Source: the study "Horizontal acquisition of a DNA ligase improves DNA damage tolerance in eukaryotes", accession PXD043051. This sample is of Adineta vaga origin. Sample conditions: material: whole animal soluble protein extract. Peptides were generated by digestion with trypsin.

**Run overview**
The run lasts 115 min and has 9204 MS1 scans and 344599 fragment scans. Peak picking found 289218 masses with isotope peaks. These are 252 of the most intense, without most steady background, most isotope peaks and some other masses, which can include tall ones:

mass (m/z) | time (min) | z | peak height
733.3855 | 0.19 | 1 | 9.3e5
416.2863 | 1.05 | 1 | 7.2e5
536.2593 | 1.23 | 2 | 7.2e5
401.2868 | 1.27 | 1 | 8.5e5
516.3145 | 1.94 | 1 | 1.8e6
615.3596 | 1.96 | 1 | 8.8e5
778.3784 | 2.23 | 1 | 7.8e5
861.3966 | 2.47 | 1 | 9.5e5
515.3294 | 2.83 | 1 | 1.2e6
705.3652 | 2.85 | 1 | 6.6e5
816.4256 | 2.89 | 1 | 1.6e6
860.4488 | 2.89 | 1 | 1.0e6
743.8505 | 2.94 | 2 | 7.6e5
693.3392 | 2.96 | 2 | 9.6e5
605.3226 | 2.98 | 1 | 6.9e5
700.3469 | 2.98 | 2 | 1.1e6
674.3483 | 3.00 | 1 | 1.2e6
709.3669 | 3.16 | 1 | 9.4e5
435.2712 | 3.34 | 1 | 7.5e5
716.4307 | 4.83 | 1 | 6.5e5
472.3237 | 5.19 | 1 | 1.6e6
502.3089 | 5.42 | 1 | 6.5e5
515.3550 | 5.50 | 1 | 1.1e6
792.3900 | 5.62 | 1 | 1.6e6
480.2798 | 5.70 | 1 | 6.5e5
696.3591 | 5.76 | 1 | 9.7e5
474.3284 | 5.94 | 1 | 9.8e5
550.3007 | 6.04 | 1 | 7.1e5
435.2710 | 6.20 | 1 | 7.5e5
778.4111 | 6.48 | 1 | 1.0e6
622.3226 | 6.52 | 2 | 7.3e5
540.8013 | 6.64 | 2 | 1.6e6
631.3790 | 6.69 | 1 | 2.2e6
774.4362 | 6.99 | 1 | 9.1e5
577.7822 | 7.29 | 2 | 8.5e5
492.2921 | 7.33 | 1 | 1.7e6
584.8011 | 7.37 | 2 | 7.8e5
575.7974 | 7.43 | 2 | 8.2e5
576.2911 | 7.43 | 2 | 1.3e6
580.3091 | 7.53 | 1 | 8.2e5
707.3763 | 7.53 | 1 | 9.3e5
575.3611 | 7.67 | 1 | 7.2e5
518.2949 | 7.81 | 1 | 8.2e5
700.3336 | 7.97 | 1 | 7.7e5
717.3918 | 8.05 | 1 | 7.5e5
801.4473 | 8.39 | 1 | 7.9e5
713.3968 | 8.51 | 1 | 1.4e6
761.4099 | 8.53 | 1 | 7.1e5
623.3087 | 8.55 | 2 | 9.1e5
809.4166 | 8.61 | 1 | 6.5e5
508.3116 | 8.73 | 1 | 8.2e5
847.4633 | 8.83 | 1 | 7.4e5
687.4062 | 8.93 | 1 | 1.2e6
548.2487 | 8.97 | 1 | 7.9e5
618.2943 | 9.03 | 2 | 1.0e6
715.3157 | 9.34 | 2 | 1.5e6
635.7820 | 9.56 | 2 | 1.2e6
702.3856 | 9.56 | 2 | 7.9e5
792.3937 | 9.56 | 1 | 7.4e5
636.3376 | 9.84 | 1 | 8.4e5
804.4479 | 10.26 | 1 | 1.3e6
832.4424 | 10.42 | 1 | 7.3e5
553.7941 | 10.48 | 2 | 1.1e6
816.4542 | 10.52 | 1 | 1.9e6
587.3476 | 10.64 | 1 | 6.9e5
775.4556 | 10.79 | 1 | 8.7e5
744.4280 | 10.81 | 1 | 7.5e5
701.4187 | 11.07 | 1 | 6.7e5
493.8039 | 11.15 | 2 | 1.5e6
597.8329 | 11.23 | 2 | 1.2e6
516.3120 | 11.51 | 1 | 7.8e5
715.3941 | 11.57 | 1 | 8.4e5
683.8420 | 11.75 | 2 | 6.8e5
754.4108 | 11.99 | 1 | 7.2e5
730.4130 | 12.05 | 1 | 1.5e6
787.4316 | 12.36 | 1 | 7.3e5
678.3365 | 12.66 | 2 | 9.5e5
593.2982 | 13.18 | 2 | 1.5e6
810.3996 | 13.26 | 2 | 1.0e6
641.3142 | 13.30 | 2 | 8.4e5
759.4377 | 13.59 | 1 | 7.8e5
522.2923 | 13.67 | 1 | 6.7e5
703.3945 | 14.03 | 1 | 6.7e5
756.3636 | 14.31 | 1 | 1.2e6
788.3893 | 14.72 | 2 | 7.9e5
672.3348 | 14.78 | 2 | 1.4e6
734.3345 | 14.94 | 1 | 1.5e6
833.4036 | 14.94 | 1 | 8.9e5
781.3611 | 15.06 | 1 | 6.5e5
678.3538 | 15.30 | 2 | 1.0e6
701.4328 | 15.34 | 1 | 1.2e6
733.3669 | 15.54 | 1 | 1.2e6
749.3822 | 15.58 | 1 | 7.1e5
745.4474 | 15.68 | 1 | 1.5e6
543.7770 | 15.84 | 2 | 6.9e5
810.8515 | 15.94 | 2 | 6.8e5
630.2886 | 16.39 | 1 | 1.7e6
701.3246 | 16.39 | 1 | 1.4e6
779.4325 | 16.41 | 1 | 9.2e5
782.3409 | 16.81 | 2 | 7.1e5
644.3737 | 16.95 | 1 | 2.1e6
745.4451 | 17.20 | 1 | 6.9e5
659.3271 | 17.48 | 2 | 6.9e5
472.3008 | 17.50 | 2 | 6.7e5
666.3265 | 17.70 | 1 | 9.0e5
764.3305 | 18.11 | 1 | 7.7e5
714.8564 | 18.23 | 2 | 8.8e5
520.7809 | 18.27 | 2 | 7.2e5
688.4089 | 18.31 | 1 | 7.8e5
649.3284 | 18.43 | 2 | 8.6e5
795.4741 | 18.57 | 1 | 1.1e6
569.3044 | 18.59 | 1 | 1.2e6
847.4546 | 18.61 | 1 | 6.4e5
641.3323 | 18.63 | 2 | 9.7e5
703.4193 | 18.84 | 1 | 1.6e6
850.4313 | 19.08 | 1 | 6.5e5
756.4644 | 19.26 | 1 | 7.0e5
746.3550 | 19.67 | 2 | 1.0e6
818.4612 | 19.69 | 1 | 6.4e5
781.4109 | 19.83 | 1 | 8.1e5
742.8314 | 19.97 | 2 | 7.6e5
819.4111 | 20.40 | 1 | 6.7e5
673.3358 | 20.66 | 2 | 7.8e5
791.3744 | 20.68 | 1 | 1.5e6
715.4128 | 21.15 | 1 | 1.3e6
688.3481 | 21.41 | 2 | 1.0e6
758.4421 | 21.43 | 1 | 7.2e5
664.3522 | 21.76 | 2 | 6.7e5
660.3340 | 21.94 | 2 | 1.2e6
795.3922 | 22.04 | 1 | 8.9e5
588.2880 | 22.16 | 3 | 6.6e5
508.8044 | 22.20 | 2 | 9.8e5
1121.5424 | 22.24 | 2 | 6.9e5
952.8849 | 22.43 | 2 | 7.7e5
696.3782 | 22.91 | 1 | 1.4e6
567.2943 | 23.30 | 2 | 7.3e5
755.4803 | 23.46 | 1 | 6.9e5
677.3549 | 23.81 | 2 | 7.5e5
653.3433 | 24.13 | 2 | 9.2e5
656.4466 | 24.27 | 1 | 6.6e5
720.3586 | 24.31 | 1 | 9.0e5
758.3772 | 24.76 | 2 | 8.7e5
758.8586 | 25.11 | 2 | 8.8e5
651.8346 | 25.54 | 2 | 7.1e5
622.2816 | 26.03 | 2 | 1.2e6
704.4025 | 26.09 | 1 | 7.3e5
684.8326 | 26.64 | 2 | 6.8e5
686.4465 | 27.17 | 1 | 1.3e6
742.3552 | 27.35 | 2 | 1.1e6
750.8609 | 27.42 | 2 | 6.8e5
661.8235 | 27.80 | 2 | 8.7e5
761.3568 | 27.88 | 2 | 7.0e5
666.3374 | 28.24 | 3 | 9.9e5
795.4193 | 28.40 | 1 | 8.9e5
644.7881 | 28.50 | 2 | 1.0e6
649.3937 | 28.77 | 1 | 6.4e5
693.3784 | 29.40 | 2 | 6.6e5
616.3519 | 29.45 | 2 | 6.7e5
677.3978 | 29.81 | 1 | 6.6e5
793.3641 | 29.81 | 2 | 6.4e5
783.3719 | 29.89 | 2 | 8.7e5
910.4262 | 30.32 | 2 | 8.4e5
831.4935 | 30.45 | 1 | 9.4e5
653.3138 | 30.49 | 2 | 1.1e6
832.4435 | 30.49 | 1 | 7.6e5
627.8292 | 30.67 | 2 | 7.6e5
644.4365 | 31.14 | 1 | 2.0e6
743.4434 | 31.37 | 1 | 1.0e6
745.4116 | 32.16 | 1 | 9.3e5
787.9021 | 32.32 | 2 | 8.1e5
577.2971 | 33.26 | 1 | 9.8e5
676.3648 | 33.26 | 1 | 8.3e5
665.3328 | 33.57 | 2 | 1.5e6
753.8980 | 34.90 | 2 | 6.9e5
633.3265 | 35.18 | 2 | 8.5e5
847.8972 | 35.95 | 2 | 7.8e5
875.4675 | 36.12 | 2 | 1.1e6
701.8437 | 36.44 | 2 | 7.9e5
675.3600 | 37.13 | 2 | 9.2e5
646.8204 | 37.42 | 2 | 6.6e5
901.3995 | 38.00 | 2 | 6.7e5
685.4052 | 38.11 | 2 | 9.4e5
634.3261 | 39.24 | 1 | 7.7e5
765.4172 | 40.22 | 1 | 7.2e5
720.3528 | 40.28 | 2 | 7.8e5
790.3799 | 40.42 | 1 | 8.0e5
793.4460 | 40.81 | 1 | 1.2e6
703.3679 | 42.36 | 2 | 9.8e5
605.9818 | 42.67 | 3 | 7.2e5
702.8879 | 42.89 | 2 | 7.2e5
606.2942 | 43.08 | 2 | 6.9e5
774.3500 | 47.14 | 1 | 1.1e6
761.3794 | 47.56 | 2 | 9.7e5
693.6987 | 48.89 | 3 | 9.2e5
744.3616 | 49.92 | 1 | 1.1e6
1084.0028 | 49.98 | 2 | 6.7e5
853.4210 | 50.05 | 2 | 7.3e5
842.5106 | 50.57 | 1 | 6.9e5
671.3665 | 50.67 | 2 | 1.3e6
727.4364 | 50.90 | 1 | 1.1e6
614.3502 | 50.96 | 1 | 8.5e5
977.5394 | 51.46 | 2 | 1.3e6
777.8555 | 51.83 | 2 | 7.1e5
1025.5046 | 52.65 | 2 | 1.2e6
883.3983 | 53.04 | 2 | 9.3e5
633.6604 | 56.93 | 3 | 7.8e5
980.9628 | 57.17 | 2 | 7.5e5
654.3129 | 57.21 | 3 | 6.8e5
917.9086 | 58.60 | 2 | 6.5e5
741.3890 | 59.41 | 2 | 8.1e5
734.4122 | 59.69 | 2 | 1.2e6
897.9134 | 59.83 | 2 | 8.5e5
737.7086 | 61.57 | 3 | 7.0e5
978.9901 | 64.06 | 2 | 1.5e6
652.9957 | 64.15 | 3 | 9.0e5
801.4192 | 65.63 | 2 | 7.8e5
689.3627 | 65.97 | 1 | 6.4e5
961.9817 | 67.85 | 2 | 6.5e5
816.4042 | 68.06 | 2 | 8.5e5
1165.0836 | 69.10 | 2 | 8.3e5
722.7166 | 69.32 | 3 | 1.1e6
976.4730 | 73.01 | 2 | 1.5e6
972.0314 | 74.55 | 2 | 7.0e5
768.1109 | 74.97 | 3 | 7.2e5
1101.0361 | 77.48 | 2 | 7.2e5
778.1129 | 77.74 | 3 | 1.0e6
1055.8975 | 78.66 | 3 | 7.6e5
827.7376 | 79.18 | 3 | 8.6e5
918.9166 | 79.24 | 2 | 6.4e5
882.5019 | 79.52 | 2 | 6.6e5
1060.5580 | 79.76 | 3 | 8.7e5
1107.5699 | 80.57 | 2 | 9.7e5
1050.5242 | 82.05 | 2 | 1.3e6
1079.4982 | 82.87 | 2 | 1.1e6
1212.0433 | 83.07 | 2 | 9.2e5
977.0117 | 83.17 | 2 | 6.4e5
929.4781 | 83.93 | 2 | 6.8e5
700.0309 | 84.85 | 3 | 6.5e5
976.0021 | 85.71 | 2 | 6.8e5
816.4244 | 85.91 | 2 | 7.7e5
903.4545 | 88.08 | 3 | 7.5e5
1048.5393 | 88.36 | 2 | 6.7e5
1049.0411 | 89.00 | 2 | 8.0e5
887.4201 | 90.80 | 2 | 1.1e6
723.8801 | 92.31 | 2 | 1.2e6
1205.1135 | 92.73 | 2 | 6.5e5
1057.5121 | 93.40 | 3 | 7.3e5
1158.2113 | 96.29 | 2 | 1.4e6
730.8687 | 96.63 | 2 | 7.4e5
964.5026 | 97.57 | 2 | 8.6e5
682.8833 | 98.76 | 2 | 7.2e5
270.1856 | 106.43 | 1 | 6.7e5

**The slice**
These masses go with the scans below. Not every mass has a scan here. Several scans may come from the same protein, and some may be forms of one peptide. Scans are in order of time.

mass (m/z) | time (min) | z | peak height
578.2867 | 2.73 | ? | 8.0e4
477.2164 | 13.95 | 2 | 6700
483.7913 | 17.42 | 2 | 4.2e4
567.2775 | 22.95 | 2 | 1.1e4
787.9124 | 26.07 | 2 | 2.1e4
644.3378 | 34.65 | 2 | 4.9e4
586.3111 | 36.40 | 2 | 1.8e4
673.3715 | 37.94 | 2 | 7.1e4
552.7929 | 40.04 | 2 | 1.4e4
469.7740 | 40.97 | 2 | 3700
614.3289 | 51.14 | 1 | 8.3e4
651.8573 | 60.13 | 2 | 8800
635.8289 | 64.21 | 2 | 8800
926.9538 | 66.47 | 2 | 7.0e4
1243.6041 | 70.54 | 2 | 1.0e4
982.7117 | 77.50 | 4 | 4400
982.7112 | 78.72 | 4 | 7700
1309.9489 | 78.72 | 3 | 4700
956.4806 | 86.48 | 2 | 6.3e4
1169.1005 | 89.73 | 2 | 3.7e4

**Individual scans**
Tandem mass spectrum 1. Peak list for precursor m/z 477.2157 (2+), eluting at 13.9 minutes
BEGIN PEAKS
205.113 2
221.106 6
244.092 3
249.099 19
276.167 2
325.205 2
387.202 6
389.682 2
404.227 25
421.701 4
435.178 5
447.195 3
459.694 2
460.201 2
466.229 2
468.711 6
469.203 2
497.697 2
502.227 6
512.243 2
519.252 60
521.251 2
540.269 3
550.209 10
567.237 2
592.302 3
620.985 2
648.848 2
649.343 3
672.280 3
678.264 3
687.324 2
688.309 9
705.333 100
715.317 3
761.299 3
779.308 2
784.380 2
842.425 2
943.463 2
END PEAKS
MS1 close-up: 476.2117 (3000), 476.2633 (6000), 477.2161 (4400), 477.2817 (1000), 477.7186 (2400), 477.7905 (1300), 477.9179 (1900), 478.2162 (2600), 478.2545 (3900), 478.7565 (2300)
Ions assigned: y2 (276.17), y3 (404.23), y4 (519.25), y5 (705.33), y6^2+ (421.70), b2 (249.10), b3 (435.18), b4 (550.21), b5 (678.26), b6 (779.31), y3-NH3 (387.20), y4-NH3 (502.23), y5-H2O (687.32), y5-NH3 (688.31), b6-H2O (761.30), a2 (221.11), int DQ (244.09)
Likeliest peptide: [-17.0265]-QHWDQTR, probability 99%
Protein: Reticulon-like protein (EDS130_LOCUS22899, A0A814T3F6, Adineta ricciae)

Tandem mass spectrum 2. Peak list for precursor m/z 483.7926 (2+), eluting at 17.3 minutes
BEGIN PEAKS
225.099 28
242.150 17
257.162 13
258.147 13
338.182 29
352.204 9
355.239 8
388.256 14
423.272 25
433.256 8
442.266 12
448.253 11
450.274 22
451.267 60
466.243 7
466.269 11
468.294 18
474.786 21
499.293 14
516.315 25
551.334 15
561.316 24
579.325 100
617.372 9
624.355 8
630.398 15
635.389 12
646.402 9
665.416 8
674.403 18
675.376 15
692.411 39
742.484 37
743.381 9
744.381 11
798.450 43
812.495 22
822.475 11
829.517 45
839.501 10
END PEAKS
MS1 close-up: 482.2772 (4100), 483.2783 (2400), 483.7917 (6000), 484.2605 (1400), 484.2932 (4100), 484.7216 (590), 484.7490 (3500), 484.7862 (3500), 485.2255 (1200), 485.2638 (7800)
Ions assigned: y3 (388.26), y4 (516.32), y6 (742.48), y7 (829.52), b2 (225.10), b3 (338.18), b4 (451.27), b5 (579.33), b6 (692.41), y2-H2O (257.16), y2-NH3 (258.15), y4-NH3 (499.29), y7-NH3 (812.50), b4-H2O (433.26), b5-H2O (561.32), b6-H2O (674.40), a4 (423.27), a5 (551.33), precursor-H2O^2+ (474.79), int IQ (242.15), int SLIQ (442.27)
Likeliest peptide: HSLIQIQK, probability 99%
Protein: Reticulon-like protein (EDS130_LOCUS22899, A0A814T3F6, Adineta ricciae)

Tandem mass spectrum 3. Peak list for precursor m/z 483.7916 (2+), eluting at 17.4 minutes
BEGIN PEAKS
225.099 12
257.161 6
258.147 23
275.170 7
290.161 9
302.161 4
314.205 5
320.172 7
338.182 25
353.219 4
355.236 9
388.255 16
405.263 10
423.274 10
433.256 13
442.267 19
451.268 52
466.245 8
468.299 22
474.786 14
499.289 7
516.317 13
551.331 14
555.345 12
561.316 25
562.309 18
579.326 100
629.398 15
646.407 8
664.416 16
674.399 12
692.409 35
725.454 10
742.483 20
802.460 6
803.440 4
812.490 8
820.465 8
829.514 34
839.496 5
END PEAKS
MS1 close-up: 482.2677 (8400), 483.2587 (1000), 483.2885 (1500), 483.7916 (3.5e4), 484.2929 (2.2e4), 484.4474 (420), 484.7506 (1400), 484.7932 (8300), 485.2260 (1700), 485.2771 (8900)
The same precursor as scan 2 and at about the same time. Recurring here: that scan's b3, b4, b5, b6, y3, y4, y6 and y7.
Ions assigned: y2 (275.17), y3 (388.26), y4 (516.32), y5 (629.40), y6 (742.48), y7 (829.51), b2 (225.10), b3 (338.18), b4 (451.27), b5 (579.33), b5^2+ (290.16), b6 (692.41), b7 (820.47), y2-H2O (257.16), y2-NH3 (258.15), y4-NH3 (499.29), y6-NH3 (725.45), y7-NH3 (812.49), b3-H2O (320.17), b4-H2O (433.26), b5-H2O (561.32), b6-H2O (674.40), b7-H2O (802.46), b7-NH3 (803.44), a4 (423.27), a5 (551.33), a6 (664.42), precursor-H2O^2+ (474.79), int SLI (314.21), int LIQ (355.24), int SLIQ (442.27)
Likeliest peptide: HSLIQIQK, probability 99%
Protein: Reticulon-like protein (EDS130_LOCUS22899, A0A814T3F6, Adineta ricciae)

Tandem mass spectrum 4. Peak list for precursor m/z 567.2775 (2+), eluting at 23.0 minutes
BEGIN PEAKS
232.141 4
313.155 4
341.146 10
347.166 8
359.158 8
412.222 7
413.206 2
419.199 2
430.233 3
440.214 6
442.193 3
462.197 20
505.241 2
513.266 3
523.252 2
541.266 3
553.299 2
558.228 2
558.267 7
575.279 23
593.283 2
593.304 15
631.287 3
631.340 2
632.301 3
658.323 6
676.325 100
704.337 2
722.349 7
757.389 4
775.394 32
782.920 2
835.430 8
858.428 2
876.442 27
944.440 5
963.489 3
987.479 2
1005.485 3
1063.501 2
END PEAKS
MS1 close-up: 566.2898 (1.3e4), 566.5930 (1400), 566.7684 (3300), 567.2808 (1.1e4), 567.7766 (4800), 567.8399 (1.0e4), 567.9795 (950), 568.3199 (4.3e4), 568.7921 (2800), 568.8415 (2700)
Ions assigned: y2 (232.14), y3 (347.17), y4 (462.20), y5 (575.28), y6 (676.33), y7 (775.39), y8 (876.44), y9 (1005.49), b4 (359.16), y7-H2O (757.39), y8-H2O (858.43), y9-H2O (987.48), b4-H2O (341.15), b5-H2O (440.21), b6-H2O (541.27), precursor-H2O^2+ (558.27)
Likeliest peptide: AGETVTLDDGR, probability 99%
Protein: Uncharacterized protein (EDS130_LOCUS26627, A0A816E0E7, Adineta ricciae)

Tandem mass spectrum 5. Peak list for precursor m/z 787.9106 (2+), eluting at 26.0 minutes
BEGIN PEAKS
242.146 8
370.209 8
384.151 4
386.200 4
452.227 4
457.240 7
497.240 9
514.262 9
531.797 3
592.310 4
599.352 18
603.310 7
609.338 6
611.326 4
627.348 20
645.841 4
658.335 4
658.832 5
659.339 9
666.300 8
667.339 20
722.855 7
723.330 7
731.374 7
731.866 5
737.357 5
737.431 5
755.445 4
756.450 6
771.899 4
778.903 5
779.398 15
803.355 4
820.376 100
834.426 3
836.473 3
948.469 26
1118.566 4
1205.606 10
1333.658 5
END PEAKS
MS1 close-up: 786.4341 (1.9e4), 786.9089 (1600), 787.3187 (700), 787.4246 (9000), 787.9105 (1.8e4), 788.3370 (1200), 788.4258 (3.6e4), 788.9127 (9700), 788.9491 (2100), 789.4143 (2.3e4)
Ions assigned: y5 (666.30), y6 (723.33), y7 (820.38), y8 (948.47), y10 (1118.57), y11 (1205.61), y11^2+ (603.31), y12 (1333.66), y12^2+ (667.34), y13^2+ (731.37), b2 (242.15), b3 (370.21), b4 (457.24), b5 (514.26), b6 (627.35), b7 (755.45), y7-NH3 (803.36), y12-H2O^2+ (658.34), y12-NH3^2+ (658.83), y13-NH3^2+ (722.86), b5-NH3 (497.24), b6-H2O (609.34), b7-H2O (737.43), a6 (599.35), precursor-H2O^2+ (778.90), precursor-NH3^2+ (779.40), int QSGI (386.20)
Likeliest peptide: LQQSGIKPGPFC[+57.0215]SR, probability 99%
Protein: Uncharacterized protein (EDS130_LOCUS26627, A0A816E0E7, Adineta ricciae)

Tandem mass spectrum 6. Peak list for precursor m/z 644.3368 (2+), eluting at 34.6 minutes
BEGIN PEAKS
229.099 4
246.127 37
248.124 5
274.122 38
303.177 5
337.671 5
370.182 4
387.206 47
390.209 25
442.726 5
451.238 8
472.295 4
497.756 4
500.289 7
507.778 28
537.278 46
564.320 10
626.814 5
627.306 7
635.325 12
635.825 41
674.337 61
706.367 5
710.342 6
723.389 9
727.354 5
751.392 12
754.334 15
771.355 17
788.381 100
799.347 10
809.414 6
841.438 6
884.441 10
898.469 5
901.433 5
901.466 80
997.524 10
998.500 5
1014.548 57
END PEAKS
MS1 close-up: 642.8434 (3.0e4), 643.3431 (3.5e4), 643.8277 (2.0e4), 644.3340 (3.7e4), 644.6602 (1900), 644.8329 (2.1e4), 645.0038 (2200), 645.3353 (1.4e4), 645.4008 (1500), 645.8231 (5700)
Ions assigned: y2 (303.18), y3 (390.21), y4 (537.28), y5 (674.34), y5^2+ (337.67), y6 (788.38), y7 (901.47), y7^2+ (451.24), y8 (1014.55), y8^2+ (507.78), y9^2+ (564.32), b2 (274.12), b3 (387.21), b4 (500.29), b6 (751.39), y6-NH3 (771.36), y7-NH3 (884.44), y7-NH3^2+ (442.73), y8-NH3 (997.52), a2 (246.13), a4 (472.30), precursor-H2O^2+ (635.33), precursor-NH3^2+ (635.83)
Likeliest peptide: C[+57.0215]LLLNHFSQR, probability 99%
Protein: Uncharacterized protein (EDS130_LOCUS26627, A0A816E0E7, Adineta ricciae)

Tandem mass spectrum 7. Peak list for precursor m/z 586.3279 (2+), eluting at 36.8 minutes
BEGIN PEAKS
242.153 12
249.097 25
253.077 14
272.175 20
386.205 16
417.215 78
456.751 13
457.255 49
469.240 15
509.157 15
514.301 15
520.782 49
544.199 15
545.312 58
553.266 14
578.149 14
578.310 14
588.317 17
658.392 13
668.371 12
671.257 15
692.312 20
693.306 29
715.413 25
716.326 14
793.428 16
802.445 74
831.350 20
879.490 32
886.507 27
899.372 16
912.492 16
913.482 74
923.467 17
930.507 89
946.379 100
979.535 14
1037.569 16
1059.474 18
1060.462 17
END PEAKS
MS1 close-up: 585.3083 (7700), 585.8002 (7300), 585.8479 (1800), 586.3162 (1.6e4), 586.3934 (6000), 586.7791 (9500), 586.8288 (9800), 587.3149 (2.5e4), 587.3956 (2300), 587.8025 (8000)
Against scan 5, the neutral mass is about 403.17 Da lighter. Recurring here: that scan's b2. Shifted by that mass: scan 5's y7 to 417.22 (y4 here), y8 to 545.31 (y5 here), y10 to 715.41 (y7 here), y11 to 802.45 (y8 here), y12 to 930.51 (y9 here).
Ions assigned: y4 (417.22), y5 (545.31), y6 (658.39), y7 (715.41), y8 (802.45), y9 (930.51), b2 (242.15), y9-H2O (912.49), y9-NH3 (913.48), y9-H2O^2+ (456.75), y10-H2O^2+ (520.78), int QSGI (386.21)
Likeliest peptide: LQQSGIKPGPF, probability 99%
Protein: Uncharacterized protein (EDS130_LOCUS26627, A0A816E0E7, Adineta ricciae)

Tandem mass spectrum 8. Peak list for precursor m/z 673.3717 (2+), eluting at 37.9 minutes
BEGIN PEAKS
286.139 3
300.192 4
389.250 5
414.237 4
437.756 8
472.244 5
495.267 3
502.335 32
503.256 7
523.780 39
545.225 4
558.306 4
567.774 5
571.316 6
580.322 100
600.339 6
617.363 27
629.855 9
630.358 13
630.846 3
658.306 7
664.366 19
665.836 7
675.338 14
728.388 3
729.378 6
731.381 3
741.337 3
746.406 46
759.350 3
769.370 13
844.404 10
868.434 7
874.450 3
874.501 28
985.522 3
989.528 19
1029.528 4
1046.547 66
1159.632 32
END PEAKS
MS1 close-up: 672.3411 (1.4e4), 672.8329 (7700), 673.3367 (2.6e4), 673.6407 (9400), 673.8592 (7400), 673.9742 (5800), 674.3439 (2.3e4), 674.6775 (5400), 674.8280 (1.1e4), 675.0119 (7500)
Ions assigned: y3 (389.25), y4 (502.34), y5 (617.36), y6 (746.41), y7 (874.50), y7^2+ (437.76), y8 (989.53), y8^2+ (495.27), y9 (1046.55), y9^2+ (523.78), y10 (1159.63), y10^2+ (580.32), y11^2+ (629.86), b3 (300.19), b5 (472.24), b6 (600.34), b7 (729.38), b8 (844.40), y6-H2O (728.39), y9-NH3 (1029.53), y10-H2O^2+ (571.32), precursor-H2O^2+ (664.37), int LGD (286.14), int LGDK (414.24), y11^2+ iso1 (630.36)
Likeliest peptide: SVLGDKEDLTIR, probability 75%

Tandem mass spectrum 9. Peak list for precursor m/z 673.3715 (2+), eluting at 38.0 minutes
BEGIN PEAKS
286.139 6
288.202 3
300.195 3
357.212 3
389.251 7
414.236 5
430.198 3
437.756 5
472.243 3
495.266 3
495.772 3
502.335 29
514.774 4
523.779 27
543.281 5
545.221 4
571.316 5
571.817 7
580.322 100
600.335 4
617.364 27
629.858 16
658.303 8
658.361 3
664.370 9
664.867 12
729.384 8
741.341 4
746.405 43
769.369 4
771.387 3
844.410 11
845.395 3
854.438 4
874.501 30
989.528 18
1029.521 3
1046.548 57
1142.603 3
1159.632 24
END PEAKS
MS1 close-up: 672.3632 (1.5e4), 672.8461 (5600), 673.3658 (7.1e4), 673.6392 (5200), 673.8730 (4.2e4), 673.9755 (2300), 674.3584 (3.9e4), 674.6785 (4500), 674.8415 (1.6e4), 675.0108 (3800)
Ions assigned: y2 (288.20), y3 (389.25), y4 (502.34), y5 (617.36), y6 (746.41), y7 (874.50), y7^2+ (437.76), y8 (989.53), y8^2+ (495.27), y9 (1046.55), y9^2+ (523.78), y10 (1159.63), y10^2+ (580.32), y11^2+ (629.86), b3 (300.20), b4 (357.21), b5 (472.24), b6 (600.34), b7 (729.38), b8 (844.41), y9-NH3 (1029.52), y9-H2O^2+ (514.77), y10-NH3 (1142.60), y10-H2O^2+ (571.32), precursor-H2O^2+ (664.37), precursor-NH3^2+ (664.87), int LGD (286.14), int LGDK (414.24), y8^2+ iso1 (495.77), y10-H2O^2+ iso1 (571.82)
Likeliest peptide: SVLGDKEDLTIR, probability 75%

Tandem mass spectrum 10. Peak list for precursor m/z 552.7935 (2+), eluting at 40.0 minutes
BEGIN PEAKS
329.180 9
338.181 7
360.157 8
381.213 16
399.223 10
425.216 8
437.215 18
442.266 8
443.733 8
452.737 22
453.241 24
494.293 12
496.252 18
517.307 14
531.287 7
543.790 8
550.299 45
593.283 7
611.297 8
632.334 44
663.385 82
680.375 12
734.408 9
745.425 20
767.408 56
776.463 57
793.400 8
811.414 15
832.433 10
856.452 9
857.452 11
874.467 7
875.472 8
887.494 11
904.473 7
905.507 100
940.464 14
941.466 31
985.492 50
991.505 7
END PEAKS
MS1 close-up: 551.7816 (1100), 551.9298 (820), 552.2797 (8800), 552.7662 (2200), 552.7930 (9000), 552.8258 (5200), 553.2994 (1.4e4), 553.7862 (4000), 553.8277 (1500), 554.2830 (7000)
Ions assigned: y3 (381.21), y4 (494.29), y5 (680.38), y6 (767.41), y7 (904.47), y7^2+ (452.74), y8 (991.51), y8^2+ (496.25), b3 (338.18), b4 (425.22), b5 (611.30), b7 (811.41), y7-H2O^2+ (443.73), b5-H2O (593.28), b7-H2O (793.40), b8-H2O (940.46), precursor-H2O^2+ (543.79), y7^2+ iso1 (453.24)
Likeliest peptide: LSHSWLSFK, probability 99%
Protein: Uncharacterized protein (EDS130_LOCUS26627, A0A816E0E7, Adineta ricciae)

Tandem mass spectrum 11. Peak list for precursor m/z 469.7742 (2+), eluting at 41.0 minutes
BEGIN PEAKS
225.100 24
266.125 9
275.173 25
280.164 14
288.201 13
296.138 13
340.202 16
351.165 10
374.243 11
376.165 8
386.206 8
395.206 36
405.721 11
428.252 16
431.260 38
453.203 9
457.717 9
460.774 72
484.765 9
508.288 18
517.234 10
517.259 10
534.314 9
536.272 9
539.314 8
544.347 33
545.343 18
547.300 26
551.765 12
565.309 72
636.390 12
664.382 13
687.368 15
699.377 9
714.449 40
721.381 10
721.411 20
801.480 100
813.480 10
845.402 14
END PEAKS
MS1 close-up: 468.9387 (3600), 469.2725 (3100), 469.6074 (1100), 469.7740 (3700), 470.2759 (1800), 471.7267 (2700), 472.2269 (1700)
Ions assigned: y2 (275.17), y3 (374.24), y6 (714.45), y7 (801.48), b2 (225.10), b5 (565.31), b6 (664.38), b5-H2O (547.30), a6 (636.39), precursor-H2O^2+ (460.77), int SLVQ (428.25)
Likeliest peptide: HSLVQVQK, probability 35%
Protein: a variant or close relative of Reticulon-like protein (EDS130_LOCUS22899, A0A814T3F6, Adineta ricciae), if the peptide is right

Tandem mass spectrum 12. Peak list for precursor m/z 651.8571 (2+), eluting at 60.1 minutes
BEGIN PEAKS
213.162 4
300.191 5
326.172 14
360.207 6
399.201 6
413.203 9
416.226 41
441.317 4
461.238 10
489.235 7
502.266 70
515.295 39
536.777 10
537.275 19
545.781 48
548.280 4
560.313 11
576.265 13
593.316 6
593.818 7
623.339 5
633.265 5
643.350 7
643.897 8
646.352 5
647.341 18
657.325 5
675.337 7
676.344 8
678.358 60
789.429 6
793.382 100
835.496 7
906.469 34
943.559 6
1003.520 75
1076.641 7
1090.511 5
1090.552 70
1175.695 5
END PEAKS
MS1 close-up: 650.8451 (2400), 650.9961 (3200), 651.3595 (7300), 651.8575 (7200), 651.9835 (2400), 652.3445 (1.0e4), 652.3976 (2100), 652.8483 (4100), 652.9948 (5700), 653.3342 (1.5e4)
Ions assigned: y4 (416.23), y5 (515.30), y6 (678.36), y7 (793.38), y8 (906.47), y9 (1003.52), y9^2+ (502.27), y10 (1090.55), y10^2+ (545.78), b2 (213.16), b3 (300.19), y4-NH3 (399.20), y10-H2O^2+ (536.78), y11-H2O^2+ (593.32), precursor-NH3^2+ (643.35), int PLD (326.17), int SPLD (413.20), int PLDY (489.24), y11-H2O^2+ iso1 (593.82)
Likeliest peptide: VLSPLDYVGPSR, probability 99%
Protein: Uncharacterized protein (EDS130_LOCUS26627, A0A816E0E7, Adineta ricciae)

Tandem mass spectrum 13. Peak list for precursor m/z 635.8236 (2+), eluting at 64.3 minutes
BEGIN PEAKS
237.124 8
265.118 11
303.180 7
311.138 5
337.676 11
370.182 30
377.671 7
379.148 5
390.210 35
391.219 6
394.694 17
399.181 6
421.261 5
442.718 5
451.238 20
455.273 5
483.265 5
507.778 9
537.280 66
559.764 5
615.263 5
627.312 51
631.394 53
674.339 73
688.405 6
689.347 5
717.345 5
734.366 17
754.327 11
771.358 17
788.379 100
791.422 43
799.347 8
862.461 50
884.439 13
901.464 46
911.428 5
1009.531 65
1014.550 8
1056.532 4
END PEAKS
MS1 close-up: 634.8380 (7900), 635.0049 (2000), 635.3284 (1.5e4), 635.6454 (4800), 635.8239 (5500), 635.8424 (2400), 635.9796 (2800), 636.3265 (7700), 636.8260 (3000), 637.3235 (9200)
Relative to scan 6, this peptide measures about 17.03 Da lighter. Shared peaks include scan 6's y4, y5, y5^2+, y6, y7, y7^2+, y8 and y8^2+. Moved by the same mass: scan 6's b3 to 370.18, b4 to 483.27, b6 to 734.37.
Ions assigned: y2 (303.18), y3 (390.21), y4 (537.28), y5 (674.34), y5^2+ (337.68), y6 (788.38), y6^2+ (394.69), y7 (901.46), y7^2+ (451.24), y8 (1014.55), y8^2+ (507.78), b3 (370.18), b4 (483.27), b6 (734.37), y6-NH3 (771.36), y7-NH3 (884.44), y7-NH3^2+ (442.72), b6-NH3 (717.35), a4 (455.27), precursor-NH3^2+ (627.31), int NHF (399.18)
Likeliest peptide: C[+39.9949]LLLNHFSQR, probability 75%
Protein: Uncharacterized protein (EDS130_LOCUS26627, A0A816E0E7, Adineta ricciae), if the peptide is right

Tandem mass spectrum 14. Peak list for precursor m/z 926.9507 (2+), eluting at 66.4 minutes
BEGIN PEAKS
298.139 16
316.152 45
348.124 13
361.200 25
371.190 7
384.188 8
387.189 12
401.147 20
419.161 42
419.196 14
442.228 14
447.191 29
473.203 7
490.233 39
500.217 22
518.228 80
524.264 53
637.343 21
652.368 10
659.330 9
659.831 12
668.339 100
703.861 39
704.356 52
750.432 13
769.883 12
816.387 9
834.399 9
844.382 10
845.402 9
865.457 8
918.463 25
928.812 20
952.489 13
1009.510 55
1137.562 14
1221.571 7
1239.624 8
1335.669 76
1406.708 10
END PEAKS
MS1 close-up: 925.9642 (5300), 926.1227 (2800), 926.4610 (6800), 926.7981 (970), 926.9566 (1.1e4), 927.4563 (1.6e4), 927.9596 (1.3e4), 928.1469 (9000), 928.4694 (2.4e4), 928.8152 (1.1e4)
Ions assigned: y2 (361.20), y3 (524.26), y4 (637.34), y5 (750.43), y6 (865.46), y7 (952.49), y8 (1009.51), y9 (1137.56), y11 (1335.67), y11^2+ (668.34), y10-NH3 (1221.57), y11-H2O^2+ (659.33), y11-NH3^2+ (659.83), int SDL-H2O (298.14), int SDL (316.15), int PTQG (384.19)
Likeliest peptide: RETMPTQGSDLIYWR, probability 99%
Protein: Reticulon-like protein (EDS130_LOCUS22899, A0A814T3F6, Adineta ricciae)

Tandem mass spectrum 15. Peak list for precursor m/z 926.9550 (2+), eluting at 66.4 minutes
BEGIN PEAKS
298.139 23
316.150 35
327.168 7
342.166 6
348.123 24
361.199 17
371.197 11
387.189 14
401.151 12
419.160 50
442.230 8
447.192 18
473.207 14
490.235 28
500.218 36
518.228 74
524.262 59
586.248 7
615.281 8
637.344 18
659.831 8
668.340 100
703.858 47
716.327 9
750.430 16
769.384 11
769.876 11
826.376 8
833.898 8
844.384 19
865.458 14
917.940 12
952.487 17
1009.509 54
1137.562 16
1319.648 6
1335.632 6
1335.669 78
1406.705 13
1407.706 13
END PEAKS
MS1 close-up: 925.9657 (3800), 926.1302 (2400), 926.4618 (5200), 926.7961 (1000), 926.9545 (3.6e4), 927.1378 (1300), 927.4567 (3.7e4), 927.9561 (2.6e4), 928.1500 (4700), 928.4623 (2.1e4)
The same precursor as scan 14 and at about the same time. Shared peaks include that scan's y4, y5, y6, y7, y8, y9, y11 and y11^2+.
Ions assigned: y2 (361.20), y3 (524.26), y4 (637.34), y5 (750.43), y6 (865.46), y7 (952.49), y8 (1009.51), y9 (1137.56), y11 (1335.67), y11^2+ (668.34), b5 (615.28), b6 (716.33), b7 (844.38), y11-NH3^2+ (659.83), b7-H2O (826.38), precursor-H2O^2+ (917.94), int SDL-H2O (298.14), int SDL (316.15), int PTQ (327.17), int PTQGSD (586.25)
Likeliest peptide: RETMPTQGSDLIYWR, probability 99%
Protein: Reticulon-like protein (EDS130_LOCUS22899, A0A814T3F6, Adineta ricciae)

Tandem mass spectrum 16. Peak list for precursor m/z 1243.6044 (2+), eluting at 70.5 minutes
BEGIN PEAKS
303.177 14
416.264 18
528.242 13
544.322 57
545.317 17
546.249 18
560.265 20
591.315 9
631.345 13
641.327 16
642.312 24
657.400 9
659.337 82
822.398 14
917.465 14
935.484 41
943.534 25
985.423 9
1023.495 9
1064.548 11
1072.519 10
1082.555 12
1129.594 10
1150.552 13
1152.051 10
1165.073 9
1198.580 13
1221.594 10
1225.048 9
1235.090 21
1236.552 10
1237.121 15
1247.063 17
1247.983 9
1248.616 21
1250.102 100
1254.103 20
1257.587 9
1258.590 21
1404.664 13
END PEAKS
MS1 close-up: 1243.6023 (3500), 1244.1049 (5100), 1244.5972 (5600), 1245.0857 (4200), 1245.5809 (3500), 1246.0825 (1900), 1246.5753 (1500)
Ions assigned: y2 (303.18), y3 (416.26), y4 (544.32), y5 (657.40), y8 (943.53), y10 (1129.59), y12 (1404.66), y20^2+ (1150.55), b6 (546.25), b7 (659.34), b8 (822.40), b9 (935.48), b10 (1082.56), b6-H2O (528.24), b7-H2O (641.33), b7-NH3 (642.31), b9-H2O (917.47), b10-H2O (1064.55), a7 (631.35), precursor-NH3^2+ (1235.09)
Likeliest peptide: VSGTSNIYLFDC[+57.0215]GEGTQIQIQR, probability 99%
Protein: Uncharacterized protein (EDS130_LOCUS26627, A0A816E0E7, Adineta ricciae)

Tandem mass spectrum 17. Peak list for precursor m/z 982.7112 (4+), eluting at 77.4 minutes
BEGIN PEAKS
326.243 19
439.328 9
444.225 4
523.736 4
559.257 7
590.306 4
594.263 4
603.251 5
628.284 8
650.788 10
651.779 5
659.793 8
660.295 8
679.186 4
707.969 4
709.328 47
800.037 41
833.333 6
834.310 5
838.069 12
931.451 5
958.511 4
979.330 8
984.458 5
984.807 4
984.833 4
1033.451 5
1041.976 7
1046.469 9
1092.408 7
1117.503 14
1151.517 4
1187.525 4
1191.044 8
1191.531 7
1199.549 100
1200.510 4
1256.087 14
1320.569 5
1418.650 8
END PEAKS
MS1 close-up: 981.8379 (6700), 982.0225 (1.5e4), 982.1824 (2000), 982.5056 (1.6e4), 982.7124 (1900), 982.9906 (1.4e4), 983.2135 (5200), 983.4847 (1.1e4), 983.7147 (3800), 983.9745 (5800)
Ions assigned: y17^2+ (1041.98), y20^2+ (1199.55), y20^3+ (800.04), y21^2+ (1256.09), b3 (326.24), b4 (439.33), b8 (931.45), b9 (1046.47), b10 (1117.50), y6-H2O (709.33), y17-NH3^2+ (1033.45), y20-NH3^2+ (1191.04), int PFAQ (444.23)
Likeliest peptide: LVILGDC[+57.0215]C[+57.0215]DASNVIPFAQNC[+57.0215]DVLVHEC[+57.0215]THDNTLQ, probability 60%
Protein: Uncharacterized protein (EDS130_LOCUS26627, A0A816E0E7, Adineta ricciae), if the peptide is right

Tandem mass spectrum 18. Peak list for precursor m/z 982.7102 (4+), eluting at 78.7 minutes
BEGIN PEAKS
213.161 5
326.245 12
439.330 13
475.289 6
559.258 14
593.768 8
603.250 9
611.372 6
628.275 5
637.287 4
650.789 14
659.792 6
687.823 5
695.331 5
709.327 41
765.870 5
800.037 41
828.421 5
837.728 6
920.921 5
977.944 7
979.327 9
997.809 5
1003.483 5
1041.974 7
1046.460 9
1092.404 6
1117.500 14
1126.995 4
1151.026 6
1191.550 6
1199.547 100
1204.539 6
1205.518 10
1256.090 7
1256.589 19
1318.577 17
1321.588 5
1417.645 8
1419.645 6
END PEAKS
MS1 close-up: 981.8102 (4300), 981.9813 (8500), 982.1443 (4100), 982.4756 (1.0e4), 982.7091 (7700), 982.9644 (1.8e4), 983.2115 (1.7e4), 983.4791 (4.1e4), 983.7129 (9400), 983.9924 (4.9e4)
Ions assigned: y19^2+ (1151.03), y20^2+ (1199.55), y20^3+ (800.04), y21^2+ (1256.09), y21^3+ (837.73), b2 (213.16), b3 (326.25), b4 (439.33), b6 (611.37), b9 (1046.46), b10 (1117.50), b11 (1204.54), b12 (1318.58), b13 (1417.65), y6-H2O (709.33), y21^2+ iso1 (1256.59)
Likeliest peptide: LVILGDC[+57.0215]C[+57.0215]DASNVIPFAQNC[+57.0215]DVLVHEC[+57.0215]THDNTLQ, probability 90%
Protein: Uncharacterized protein (EDS130_LOCUS26627, A0A816E0E7, Adineta ricciae)

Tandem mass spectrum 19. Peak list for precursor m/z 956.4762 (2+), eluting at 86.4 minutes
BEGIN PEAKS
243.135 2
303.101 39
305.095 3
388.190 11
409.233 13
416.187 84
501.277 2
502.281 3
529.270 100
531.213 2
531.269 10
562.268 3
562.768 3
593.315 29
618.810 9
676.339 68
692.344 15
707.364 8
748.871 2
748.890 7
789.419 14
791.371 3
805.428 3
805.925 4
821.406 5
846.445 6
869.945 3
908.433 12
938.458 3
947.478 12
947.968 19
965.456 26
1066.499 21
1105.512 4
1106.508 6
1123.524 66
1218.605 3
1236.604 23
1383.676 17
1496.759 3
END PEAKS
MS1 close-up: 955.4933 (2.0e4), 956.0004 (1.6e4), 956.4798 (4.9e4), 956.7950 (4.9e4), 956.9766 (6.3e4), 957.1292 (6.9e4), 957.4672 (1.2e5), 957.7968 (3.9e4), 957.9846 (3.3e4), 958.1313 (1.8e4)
Ions assigned: y3 (409.23), y5 (593.32), y6 (707.36), y7 (821.41), y8 (908.43), y9 (965.46), y10 (1066.50), y11 (1123.52), y11^2+ (562.27), y12 (1236.60), y12^2+ (618.81), y13 (1383.68), y13^2+ (692.34), y14 (1496.76), y14^2+ (748.89), y15^2+ (805.43), y16^2+ (869.95), b2 (303.10), b3 (416.19), b4 (529.27), b5 (676.34), b6 (789.42), b7 (846.45), b8 (947.48), y11-H2O (1105.51), y11-NH3 (1106.51), y12-H2O (1218.61), a3 (388.19), a4 (501.28), precursor-NH3^2+ (947.97), int EL (243.14), y11^2+ iso1 (562.77), y15^2+ iso1 (805.93)
Likeliest peptide: [+42.0106]-MELIFLGTGSNNPSPHR, probability 99%
Protein: Uncharacterized protein (EDS130_LOCUS26627, A0A816E0E7, Adineta ricciae)

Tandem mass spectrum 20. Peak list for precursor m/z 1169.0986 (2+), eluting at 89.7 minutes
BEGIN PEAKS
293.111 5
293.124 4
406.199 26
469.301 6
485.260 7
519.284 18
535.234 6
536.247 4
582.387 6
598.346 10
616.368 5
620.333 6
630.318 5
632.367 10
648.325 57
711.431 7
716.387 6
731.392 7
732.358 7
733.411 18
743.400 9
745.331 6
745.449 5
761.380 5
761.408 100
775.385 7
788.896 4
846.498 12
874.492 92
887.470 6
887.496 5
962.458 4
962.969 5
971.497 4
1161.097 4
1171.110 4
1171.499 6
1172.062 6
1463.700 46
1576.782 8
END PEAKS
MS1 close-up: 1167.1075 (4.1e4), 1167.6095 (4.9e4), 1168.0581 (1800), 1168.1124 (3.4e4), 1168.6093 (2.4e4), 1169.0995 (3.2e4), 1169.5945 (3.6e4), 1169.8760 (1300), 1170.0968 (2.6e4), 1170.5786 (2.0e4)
Ions assigned: no assignments
Likeliest peptide: unassigned

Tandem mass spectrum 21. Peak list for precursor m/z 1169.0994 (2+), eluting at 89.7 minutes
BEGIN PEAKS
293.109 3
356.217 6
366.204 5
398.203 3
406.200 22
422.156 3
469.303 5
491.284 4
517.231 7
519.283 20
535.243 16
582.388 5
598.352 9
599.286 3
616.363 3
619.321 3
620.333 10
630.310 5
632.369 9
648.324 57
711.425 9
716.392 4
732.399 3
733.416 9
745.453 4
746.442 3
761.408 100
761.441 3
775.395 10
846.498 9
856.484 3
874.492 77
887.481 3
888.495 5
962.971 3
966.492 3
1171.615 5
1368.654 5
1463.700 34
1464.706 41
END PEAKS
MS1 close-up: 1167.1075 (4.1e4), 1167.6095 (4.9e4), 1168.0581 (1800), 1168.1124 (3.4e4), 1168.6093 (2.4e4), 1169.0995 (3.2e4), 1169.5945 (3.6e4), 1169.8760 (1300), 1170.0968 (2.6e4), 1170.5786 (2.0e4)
Ions assigned: no assignments
Likeliest peptide: unassigned

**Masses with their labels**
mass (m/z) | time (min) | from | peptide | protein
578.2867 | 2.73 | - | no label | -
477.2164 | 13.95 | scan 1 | [-17.0265]-QHWDQTR | Reticulon-like protein (A0A814T3F6)
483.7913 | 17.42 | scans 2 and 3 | HSLIQIQK | Reticulon-like protein (A0A814T3F6)
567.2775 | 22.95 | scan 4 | AGETVTLDDGR | Uncharacterized protein (A0A816E0E7)
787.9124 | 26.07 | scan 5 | LQQSGIKPGPFC[+57.0215]SR | Uncharacterized protein (A0A816E0E7)
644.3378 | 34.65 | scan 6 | C[+57.0215]LLLNHFSQR | Uncharacterized protein (A0A816E0E7)
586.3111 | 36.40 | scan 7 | LQQSGIKPGPF | Uncharacterized protein (A0A816E0E7)
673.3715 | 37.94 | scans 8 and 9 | SVLGDKEDLTIR (uncertain) | -
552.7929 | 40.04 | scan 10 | LSHSWLSFK | Uncharacterized protein (A0A816E0E7)
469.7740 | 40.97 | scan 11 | HSLVQVQK (only a guess) | a variant or close relative of Reticulon-like protein (A0A814T3F6), if the peptide is right
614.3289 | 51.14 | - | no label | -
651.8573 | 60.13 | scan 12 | VLSPLDYVGPSR | Uncharacterized protein (A0A816E0E7)
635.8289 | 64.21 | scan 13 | C[+39.9949]LLLNHFSQR (uncertain) | Uncharacterized protein (A0A816E0E7), if the peptide is right
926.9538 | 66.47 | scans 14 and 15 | RETMPTQGSDLIYWR | Reticulon-like protein (A0A814T3F6)
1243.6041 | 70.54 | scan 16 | VSGTSNIYLFDC[+57.0215]GEGTQIQIQR | Uncharacterized protein (A0A816E0E7)
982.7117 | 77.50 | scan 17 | LVILGDC[+57.0215]C[+57.0215]DASNVIPFAQNC[+57.0215]DVLVHEC[+57.0215]THDNTLQ (uncertain) | Uncharacterized protein (A0A816E0E7), if the peptide is right
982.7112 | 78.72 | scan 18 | LVILGDC[+57.0215]C[+57.0215]DASNVIPFAQNC[+57.0215]DVLVHEC[+57.0215]THDNTLQ | Uncharacterized protein (A0A816E0E7)
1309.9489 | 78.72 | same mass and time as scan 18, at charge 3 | LVILGDC[+57.0215]C[+57.0215]DASNVIPFAQNC[+57.0215]DVLVHEC[+57.0215]THDNTLQ | Uncharacterized protein (A0A816E0E7)
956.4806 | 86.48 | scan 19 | [+42.0106]-MELIFLGTGSNNPSPHR | Uncharacterized protein (A0A816E0E7)
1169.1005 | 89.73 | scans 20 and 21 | no label | -

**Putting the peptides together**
- Scans 1, 2, 3, 14 and 15: 3 peptides of Reticulon-like protein (EDS130_LOCUS22899, A0A814T3F6, Adineta ricciae). These scans cover residues 119-133 and 136-150 of its 329 residues. Scan 11 may belong here too.
- Scans 4, 5, 6, 7, 10, 12, 16, 18 and 19: 9 peptides of Uncharacterized protein (EDS130_LOCUS26627, A0A816E0E7, Adineta ricciae). These scans cover residues 1-17, 26-47, 105-113, 197-210, 213-235, 240-273 and 298-307 of its 376 residues. Scans 13 and 17 may belong here too.